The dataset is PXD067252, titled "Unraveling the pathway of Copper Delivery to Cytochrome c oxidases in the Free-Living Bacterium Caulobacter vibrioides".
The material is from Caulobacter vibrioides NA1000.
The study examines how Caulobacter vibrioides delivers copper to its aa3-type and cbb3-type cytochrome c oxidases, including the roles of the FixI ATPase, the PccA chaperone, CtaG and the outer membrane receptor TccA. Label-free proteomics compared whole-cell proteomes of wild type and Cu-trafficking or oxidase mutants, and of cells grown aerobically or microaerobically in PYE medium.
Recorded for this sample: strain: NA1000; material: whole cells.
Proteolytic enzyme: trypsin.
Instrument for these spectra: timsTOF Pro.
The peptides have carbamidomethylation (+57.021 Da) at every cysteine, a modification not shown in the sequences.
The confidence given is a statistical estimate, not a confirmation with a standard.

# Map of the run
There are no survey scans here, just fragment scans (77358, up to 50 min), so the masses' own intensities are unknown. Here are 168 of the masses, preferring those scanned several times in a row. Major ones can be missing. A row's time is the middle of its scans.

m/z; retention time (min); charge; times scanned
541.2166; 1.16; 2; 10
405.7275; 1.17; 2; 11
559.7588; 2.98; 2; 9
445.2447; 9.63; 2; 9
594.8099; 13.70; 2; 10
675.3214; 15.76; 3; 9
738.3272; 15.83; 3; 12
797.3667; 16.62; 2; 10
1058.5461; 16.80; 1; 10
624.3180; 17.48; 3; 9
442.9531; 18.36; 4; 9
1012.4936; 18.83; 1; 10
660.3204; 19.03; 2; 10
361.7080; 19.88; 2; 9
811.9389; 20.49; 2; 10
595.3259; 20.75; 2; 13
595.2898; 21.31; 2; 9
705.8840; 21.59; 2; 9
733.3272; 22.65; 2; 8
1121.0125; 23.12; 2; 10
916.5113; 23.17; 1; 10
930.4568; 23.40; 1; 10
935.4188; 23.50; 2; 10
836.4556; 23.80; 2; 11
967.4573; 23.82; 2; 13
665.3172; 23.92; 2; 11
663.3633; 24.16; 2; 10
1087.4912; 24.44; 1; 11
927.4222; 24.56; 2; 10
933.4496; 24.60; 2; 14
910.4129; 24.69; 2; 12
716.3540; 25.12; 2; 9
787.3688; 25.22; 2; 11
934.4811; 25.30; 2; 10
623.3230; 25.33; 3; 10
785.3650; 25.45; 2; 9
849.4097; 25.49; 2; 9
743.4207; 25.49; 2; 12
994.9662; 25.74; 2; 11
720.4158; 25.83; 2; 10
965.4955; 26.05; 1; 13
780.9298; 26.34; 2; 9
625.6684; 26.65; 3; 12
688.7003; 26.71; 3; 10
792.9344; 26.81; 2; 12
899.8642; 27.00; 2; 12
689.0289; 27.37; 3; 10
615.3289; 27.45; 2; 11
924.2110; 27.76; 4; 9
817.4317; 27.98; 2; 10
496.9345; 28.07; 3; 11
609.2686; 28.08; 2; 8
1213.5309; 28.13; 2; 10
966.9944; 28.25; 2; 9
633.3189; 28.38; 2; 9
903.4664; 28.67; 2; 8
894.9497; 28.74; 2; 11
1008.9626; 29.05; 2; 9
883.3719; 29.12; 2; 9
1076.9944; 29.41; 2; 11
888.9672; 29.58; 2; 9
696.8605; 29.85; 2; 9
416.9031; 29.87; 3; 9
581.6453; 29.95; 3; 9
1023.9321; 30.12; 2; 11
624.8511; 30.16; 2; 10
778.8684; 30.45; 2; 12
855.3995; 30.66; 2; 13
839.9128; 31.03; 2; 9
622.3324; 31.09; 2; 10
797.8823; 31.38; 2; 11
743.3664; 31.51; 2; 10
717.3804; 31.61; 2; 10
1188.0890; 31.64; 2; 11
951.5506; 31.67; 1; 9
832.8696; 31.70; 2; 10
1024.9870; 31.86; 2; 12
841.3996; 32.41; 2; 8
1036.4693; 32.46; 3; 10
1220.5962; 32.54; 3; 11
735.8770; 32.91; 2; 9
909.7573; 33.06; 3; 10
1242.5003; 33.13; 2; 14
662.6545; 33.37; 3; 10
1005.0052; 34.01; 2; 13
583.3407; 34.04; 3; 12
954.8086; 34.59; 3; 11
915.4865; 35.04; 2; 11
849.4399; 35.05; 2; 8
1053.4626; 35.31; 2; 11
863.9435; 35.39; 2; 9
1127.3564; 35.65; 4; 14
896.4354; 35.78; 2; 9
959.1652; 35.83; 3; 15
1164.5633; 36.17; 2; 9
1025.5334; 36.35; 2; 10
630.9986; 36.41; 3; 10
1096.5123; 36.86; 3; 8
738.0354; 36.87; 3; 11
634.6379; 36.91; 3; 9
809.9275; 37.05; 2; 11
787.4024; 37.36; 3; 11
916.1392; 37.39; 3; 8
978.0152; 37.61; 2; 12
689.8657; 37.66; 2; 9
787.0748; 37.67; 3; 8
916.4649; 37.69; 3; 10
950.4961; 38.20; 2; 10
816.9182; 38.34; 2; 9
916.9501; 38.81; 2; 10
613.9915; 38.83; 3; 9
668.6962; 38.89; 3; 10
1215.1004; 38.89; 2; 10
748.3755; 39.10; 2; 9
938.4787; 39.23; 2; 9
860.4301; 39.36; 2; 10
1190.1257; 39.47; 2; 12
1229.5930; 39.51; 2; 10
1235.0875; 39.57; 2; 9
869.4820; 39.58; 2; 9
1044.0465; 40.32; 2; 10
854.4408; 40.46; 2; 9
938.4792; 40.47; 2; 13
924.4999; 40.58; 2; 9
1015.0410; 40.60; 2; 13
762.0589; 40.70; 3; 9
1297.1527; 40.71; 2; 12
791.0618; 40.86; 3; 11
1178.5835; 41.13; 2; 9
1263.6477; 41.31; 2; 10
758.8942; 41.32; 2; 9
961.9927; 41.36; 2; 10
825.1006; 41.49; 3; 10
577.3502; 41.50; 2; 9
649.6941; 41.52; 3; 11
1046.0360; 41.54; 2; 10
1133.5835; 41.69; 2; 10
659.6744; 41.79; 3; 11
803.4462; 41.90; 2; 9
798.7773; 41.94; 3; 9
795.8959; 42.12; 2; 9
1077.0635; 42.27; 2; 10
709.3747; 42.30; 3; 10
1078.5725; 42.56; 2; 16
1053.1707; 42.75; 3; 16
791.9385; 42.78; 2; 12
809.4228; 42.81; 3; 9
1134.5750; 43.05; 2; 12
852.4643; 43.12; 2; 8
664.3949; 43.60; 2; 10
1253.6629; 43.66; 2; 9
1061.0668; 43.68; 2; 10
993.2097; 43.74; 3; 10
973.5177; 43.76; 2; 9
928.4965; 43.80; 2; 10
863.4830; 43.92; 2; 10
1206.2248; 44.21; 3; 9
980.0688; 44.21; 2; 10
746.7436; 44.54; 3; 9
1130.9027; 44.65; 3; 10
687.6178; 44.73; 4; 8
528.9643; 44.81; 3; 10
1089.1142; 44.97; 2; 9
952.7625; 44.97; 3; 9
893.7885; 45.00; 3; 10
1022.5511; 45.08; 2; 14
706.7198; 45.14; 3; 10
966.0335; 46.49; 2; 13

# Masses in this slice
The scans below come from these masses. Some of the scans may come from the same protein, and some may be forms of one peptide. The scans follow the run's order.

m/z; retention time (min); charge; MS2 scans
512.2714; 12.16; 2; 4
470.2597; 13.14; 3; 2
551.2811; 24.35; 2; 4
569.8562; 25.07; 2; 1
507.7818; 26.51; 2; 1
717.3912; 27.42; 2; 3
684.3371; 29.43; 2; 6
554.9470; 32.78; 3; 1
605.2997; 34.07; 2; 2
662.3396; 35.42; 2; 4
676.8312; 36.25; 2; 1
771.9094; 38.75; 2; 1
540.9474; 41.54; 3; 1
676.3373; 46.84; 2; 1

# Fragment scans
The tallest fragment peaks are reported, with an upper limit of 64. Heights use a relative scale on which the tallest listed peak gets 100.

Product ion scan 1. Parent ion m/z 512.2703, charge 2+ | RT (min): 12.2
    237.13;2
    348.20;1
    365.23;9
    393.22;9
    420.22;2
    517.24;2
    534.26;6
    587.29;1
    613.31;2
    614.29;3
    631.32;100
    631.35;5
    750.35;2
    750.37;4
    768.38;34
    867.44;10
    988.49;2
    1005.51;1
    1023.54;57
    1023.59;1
Call: GVVHPNTGSR
Posterior probability: 0.99
Peak identities: {"y4": 420.22, "y5": 534.26, "y6": 631.32, "y7": 768.38, "y8": 867.44, "b4": 393.22, "y5-NH3": 517.24, "y6-H2O": 613.31, "y6-NH3": 614.29, "y7-H2O": 750.37, "b6-NH3": 587.29, "a4": 365.23, "parent": 1023.54, "int. VH": 237.13}

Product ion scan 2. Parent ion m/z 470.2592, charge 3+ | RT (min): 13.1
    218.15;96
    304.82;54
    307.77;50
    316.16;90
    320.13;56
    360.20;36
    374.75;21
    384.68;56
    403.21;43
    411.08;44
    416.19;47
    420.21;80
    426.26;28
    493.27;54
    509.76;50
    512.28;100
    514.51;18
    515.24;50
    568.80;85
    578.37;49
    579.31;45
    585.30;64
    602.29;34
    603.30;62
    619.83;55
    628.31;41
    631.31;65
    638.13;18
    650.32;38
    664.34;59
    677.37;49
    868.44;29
Call: AVSKGVVHPNTGSR
Posterior probability: 0.90
Peak identities: {"y4": 420.21, "y6": 631.31, "y6++": 316.16, "y7++": 384.68, "y10++": 512.28, "y12++": 619.83}

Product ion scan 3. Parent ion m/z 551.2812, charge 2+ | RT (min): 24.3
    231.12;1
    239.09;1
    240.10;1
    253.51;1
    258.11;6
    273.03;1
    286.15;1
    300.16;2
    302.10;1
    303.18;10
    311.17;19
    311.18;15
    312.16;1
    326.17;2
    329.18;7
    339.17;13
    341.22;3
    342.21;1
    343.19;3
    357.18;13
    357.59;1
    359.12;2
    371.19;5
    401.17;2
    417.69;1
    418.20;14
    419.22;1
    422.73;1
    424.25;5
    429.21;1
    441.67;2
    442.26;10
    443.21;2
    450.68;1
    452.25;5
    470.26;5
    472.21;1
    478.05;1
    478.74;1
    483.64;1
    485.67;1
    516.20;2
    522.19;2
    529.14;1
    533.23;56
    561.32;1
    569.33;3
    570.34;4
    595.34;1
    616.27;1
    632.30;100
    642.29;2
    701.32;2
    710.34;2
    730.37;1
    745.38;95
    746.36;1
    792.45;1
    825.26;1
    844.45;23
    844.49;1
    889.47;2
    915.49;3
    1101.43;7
Call: EGAVLVDDAGR
Posterior probability: 0.99
Peak identities: {"y3": 303.18, "y4": 418.20, "y5": 533.23, "y6": 632.30, "y7": 745.38, "y8": 844.45, "y8++": 422.73, "y9": 915.49, "b3": 258.11, "b4": 357.18, "b5": 470.26, "b6": 569.33, "y3-NH3": 286.15, "y5-NH3": 516.20, "b3-H2O": 240.10, "b4-H2O": 339.17, "b5-H2O": 452.25, "a4": 329.18, "a5": 442.26, "int. DDA": 302.10, "int. GAVL": 341.22, "int. VDDA": 401.17}

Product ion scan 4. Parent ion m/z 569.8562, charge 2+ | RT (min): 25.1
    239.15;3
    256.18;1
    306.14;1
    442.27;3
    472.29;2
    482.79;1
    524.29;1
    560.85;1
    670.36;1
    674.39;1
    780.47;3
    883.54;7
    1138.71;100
Call: VRPVVAASLAR
Posterior probability: 0.60
Alternative assignments: none of these, probability 0.40
Peak identities: {"y9": 883.54, "y9++": 442.27, "b2": 256.18, "b8": 780.47, "b2-NH3": 239.15, "parent-H2O++": 560.85, "parent": 1138.71}

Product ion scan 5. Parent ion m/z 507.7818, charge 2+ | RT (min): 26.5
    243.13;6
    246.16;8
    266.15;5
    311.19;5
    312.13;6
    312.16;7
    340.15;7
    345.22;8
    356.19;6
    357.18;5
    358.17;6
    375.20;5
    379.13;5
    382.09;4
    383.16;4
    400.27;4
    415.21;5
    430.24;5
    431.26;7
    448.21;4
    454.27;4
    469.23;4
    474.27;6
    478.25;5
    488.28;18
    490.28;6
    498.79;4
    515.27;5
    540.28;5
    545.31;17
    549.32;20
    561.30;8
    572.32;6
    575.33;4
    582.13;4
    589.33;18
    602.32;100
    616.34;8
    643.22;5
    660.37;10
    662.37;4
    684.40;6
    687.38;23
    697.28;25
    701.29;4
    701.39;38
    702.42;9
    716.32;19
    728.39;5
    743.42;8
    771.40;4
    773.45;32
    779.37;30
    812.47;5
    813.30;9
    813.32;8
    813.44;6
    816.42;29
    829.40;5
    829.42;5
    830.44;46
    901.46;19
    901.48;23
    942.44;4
Call: LAEVGAEIGR
Posterior probability: 0.99
Peak identities: {"y3": 345.22, "y4": 474.27, "y5": 545.31, "y6": 602.32, "y7": 701.39, "y8": 830.44, "y9": 901.46, "int. AEVG": 357.18}
Probable second peptide in the scan: IEALGTGGGIK (2+, m/z 508.29): b2 243.13, y5 431.26, y7 589.33, y8 702.42, y9 773.45

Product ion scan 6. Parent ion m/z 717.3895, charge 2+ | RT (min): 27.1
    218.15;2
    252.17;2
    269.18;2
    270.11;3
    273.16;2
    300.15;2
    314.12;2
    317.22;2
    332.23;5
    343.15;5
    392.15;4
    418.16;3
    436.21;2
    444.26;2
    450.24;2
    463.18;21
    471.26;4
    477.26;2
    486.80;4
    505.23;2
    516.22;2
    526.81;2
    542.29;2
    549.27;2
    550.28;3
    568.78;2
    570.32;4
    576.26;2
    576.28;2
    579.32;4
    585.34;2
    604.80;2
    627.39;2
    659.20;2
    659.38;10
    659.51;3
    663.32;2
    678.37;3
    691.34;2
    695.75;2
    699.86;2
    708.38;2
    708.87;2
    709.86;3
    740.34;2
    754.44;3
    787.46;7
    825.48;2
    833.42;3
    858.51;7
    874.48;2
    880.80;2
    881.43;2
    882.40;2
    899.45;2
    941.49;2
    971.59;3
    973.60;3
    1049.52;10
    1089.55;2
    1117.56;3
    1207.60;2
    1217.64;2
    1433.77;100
Call: FEDAIAKGDVAVAK
Posterior probability: 0.99
Peak identities: {"y2": 218.15, "y3": 317.22, "y7": 659.38, "y8": 787.46, "y9": 858.51, "y10": 971.59, "y12++": 579.32, "b3": 392.15, "b4": 463.18, "b5": 576.26, "b11": 1117.56, "y12-H2O++": 570.32, "b11-H2O++": 550.28, "parent-H2O++": 708.38, "parent-NH3++": 708.87, "parent": 1433.77}

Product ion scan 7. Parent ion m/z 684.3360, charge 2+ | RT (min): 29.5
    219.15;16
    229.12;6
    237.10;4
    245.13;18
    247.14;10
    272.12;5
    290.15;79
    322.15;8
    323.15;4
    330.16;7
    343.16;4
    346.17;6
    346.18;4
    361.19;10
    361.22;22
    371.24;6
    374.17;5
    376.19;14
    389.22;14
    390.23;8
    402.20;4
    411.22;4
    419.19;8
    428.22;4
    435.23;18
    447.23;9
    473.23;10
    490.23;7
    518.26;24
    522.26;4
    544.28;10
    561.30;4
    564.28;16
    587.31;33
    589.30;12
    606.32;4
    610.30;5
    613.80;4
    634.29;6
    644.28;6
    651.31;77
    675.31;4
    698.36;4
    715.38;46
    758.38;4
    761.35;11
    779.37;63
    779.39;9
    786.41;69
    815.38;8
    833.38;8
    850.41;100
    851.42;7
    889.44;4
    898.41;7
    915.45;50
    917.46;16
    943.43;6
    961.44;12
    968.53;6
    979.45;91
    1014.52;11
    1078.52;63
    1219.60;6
Call: AAFVEAQSELM(+15.99)R
Posterior probability: 0.99
Peak identities: {"y2": 322.15, "y3": 435.23, "y4": 564.28, "y5": 651.31, "y6": 779.37, "y7": 850.41, "y8": 979.45, "y8++": 490.23, "y9": 1078.52, "b3": 290.15, "b4": 389.22, "b5": 518.26, "b6": 589.30, "y3-CH4SO": 371.24, "y5-CH4SO": 587.31, "y5-NH3": 634.29, "y6-CH4SO": 715.38, "y6-H2O": 761.35, "y7-CH4SO": 786.41, "y7-NH3": 833.38, "y8-CH4SO": 915.45, "y8-H2O": 961.44, "y9-CH4SO": 1014.52, "a4": 361.22, "a6": 561.30, "int. FV-CO": 219.15, "int. VE": 229.12, "int. FV": 247.14, "int. SEL": 330.16, "int. FVE": 376.19, "int. VEAQ": 428.22}

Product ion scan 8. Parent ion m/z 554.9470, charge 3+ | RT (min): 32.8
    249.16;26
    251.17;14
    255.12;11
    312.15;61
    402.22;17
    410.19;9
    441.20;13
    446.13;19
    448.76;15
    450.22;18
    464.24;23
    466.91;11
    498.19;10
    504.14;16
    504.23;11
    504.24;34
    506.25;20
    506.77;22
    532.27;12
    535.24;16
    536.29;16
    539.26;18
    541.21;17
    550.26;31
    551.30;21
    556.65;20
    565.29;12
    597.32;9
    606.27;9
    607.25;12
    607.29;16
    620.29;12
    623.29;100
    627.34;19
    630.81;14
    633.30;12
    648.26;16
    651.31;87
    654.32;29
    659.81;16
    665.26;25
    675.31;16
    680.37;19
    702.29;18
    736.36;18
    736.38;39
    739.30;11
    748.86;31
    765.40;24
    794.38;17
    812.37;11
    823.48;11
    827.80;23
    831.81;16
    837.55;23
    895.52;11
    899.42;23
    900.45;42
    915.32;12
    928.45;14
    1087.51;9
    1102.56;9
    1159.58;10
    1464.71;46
Call: VRHDDIYLFEEAR
Posterior probability: 0.90
Peak identities: {"y4": 504.24, "y5": 651.31, "y7++": 464.24, "b5": 623.29, "b5++": 312.15, "b6": 736.38, "b7++": 450.22, "b8++": 506.77, "b9": 1159.58, "y5-H2O": 633.30, "b5-NH3": 606.27, "b12-NH3++": 736.36}

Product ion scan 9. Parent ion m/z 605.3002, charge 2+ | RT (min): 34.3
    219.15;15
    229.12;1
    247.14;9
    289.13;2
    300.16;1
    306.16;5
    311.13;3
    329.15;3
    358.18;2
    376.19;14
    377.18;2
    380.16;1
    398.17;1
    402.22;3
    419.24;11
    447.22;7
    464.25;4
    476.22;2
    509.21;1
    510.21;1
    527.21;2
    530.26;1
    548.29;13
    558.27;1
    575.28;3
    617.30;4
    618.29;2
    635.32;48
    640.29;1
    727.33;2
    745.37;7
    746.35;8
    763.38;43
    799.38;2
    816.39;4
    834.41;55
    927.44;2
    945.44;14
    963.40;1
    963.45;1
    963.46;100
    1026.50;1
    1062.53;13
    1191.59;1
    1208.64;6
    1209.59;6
Call: FVEAQSELMR
Posterior probability: 0.99
Peak identities: {"y2": 306.16, "y3": 419.24, "y4": 548.29, "y5": 635.32, "y6": 763.38, "y7": 834.41, "y8": 963.46, "y9": 1062.53, "b2": 247.14, "b3": 376.19, "b4": 447.22, "b5": 575.28, "y2-NH3": 289.13, "y3-NH3": 402.22, "y5-NH3": 618.29, "y6-H2O": 745.37, "y6-NH3": 746.35, "y8-H2O": 945.44, "b3-H2O": 358.18, "a2": 219.15, "parent": 1209.59, "int. VE": 229.12, "int. EAQ-H2O": 311.13, "int. EAQ": 329.15}

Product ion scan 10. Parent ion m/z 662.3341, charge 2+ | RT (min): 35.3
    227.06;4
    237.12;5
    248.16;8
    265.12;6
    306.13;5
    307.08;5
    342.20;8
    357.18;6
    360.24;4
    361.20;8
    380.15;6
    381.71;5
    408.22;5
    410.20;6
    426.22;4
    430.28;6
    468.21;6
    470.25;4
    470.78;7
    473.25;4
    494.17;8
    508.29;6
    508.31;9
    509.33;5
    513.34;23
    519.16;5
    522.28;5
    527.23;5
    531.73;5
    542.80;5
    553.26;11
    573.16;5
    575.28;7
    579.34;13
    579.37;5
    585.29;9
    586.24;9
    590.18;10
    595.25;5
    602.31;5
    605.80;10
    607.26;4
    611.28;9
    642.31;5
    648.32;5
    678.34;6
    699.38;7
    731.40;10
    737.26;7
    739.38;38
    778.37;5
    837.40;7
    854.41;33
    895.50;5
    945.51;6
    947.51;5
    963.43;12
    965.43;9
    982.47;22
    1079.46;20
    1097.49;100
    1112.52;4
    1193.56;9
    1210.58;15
Call: LLDQDCAFLTK
Posterior probability: 0.99
Peak identities: {"y2": 248.16, "y4": 508.31, "y5": 579.34, "y6": 739.38, "y7": 854.41, "y8": 982.47, "y9": 1097.49, "y10": 1210.58, "y10++": 605.80, "b3": 342.20, "b4": 470.25, "b5": 585.29, "b8": 963.43, "y7-NH3": 837.40, "y8-NH3": 965.43, "y9-H2O": 1079.46, "y10-NH3": 1193.56, "int. LDQ": 357.18, "int. DCAF": 494.17}

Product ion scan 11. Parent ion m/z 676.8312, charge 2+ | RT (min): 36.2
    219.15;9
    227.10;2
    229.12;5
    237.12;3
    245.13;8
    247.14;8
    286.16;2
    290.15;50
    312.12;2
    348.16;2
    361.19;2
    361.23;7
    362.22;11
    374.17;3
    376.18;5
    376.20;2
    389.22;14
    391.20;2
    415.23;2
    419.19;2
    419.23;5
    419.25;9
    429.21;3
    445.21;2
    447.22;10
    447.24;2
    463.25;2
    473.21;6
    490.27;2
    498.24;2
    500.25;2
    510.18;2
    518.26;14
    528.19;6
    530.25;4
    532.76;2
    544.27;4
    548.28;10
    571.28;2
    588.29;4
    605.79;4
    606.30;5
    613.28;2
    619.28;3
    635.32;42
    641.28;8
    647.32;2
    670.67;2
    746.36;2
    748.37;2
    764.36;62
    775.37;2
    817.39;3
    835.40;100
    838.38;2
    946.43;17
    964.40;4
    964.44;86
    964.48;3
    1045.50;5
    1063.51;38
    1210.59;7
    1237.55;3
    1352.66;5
Against scan 7, the neutral mass is about 15.01 Da lighter. The peaks in common include that scan's b3, b4 and b5. Moved by the same mass: scan 7's y6 to 764.36, y7 to 835.40, y8 to 964.44, y9 to 1063.51.
Call: AAFVEAQ(+0.98)SELMR
Posterior probability: 0.99
Peak identities: {"y3": 419.25, "y4": 548.28, "y5": 635.32, "y6": 764.36, "y7": 835.40, "y8": 964.44, "y9": 1063.51, "y10": 1210.59, "y10++": 605.79, "b3": 290.15, "b4": 389.22, "b5": 518.26, "y6-H2O": 746.36, "y6-NH3++": 374.17, "y7-H2O": 817.39, "y8-H2O": 946.43, "y9-H2O": 1045.50, "b5-H2O": 500.25, "b6-H2O": 571.28, "a5": 490.27, "parent": 1352.66, "int. VE": 229.12, "int. LM": 245.13, "int. FV": 247.14, "int. FVE": 376.18, "int. AFVE": 447.22, "y10++ iso1": 606.30}

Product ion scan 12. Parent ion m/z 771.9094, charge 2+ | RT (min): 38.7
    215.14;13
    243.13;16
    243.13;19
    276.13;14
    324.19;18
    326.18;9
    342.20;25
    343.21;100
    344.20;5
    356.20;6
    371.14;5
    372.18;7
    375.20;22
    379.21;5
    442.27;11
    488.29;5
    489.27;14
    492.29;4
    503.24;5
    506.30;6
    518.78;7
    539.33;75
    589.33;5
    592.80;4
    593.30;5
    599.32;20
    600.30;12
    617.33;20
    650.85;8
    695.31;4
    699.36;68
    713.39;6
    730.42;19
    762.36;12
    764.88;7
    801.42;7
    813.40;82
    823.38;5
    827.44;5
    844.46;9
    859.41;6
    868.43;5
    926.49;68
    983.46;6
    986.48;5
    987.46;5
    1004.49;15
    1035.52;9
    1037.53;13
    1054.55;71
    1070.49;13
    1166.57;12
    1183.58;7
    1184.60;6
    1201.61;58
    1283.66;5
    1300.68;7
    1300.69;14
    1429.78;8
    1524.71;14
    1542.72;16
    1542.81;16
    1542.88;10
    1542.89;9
Call: EIVFQLNCPVPAR
Posterior probability: 0.99
Peak identities: {"y3": 343.21, "y5": 539.33, "y6": 699.36, "y7": 813.40, "y8": 926.49, "y9": 1054.55, "y10": 1201.61, "y11": 1300.68, "y11++": 650.85, "b2": 243.13, "b3": 342.20, "b4": 489.27, "b5": 617.33, "b6": 730.42, "b7": 844.46, "b8": 1004.49, "y3-NH3": 326.18, "y9-NH3": 1037.53, "y10-NH3": 1184.60, "y11-NH3": 1283.66, "b3-H2O": 324.19, "b5-H2O": 599.32, "b5-NH3": 600.30, "b6-NH3": 713.39, "b8-H2O": 986.48, "b8-NH3": 987.46, "b10-NH3": 1183.58, "a2": 215.14, "a5": 589.33, "parent": 1542.81, "int. FQ": 276.13, "int. QLN": 356.20, "int. VFQ": 375.20, "int. IVFQ": 488.29}

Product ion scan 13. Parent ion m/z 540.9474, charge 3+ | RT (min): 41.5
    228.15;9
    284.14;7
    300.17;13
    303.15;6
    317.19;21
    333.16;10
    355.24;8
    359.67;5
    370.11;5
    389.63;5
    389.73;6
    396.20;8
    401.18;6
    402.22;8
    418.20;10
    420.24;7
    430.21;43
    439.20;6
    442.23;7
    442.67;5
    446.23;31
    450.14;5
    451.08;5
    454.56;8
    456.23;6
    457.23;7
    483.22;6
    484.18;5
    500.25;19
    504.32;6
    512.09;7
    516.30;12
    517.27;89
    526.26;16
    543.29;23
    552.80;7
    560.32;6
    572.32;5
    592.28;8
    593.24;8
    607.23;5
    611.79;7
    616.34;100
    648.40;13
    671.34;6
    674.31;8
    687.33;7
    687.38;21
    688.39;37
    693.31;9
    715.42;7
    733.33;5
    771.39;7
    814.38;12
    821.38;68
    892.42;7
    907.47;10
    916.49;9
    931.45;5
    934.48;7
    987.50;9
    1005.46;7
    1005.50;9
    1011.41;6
Call: PFGQIYDLAVAEAAR
Posterior probability: 0.99
Peak identities: {"y3": 317.19, "y4": 446.23, "y5": 517.27, "y6": 616.34, "y7": 687.38, "b4": 430.21, "b5": 543.29, "b7": 821.38, "b8": 934.48, "b9": 1005.50, "y2-H2O": 228.15, "y3-NH3": 300.17, "y5-NH3": 500.25, "b3-H2O": 284.14, "b5-NH3": 526.26, "b9-H2O": 987.50, "int. FGQ": 333.16}

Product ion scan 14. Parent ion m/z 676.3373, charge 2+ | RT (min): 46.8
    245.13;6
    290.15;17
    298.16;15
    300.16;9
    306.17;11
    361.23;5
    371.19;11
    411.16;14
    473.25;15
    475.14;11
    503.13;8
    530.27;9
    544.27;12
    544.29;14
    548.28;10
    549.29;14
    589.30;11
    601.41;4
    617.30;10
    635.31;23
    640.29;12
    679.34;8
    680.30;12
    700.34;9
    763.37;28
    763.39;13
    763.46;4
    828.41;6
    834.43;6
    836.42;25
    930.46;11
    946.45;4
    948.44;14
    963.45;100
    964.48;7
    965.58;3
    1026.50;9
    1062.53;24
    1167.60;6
Against scan 11, this peptide measures about 0.99 Da lighter. Shared peaks include that scan's b3, y4 and y5. Shifted by that mass: scan 11's y6 to 763.37, y8 to 963.45, y9 to 1062.53.
Call: AAFVEAQSELMR
Posterior probability: 0.99
Peak identities: {"y4": 548.28, "y5": 635.31, "y6": 763.37, "y8": 963.45, "y9": 1062.53, "b3": 290.15, "b6": 589.30, "y4-H2O": 530.27, "y5-H2O": 617.30, "int. LM": 245.13}

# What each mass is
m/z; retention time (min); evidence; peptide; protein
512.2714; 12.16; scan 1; GVVHPNTGSR; rpsT
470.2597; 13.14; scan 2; AVSKGVVHPNTGSR; rpsT
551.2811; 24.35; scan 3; EGAVLVDDAGR; Phosphatidylglycerophosphate synthase (A0A0H3C8X4)
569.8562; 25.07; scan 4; VRPVVAASLAR (uncertain); Methyltransferase (A0A0H3C786), if the peptide is right
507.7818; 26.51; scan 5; LAEVGAEIGR; Uncharacterized protein (A0A0H3CE77)
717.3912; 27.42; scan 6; FEDAIAKGDVAVAK; rpsT
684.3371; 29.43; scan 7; AAFVEAQSELM(+15.99)R; rpsT
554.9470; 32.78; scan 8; VRHDDIYLFEEAR; Uncharacterized protein (A0A0H3CE77)
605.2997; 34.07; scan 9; FVEAQSELMR; rpsT
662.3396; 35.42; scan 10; LLDQDCAFLTK; Methyltransferase (A0A0H3C786)
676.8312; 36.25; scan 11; AAFVEAQ(+0.98)SELMR; rpsT
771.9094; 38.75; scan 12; EIVFQLNCPVPAR; Uncharacterized protein (A0A0H3C6A8)
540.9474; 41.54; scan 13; PFGQIYDLAVAEAAR; HAD superfamily sugar phosphatase (A0A0H3C7P2)
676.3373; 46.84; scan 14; AAFVEAQSELMR; rpsT

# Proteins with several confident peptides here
- Scans 1, 2, 6, 7, 9, 11 and 14: 5 peptides of Small ribosomal subunit protein bS20 (rpsT, B8GWW4). These scans cover residues 35-74 of its 91 residues.
- Scans 5 and 8: 2 peptides of Uncharacterized protein (CCNA_03199, A0A0H3CE77). These scans cover residues 71-83 and 252-261 of its 379 residues.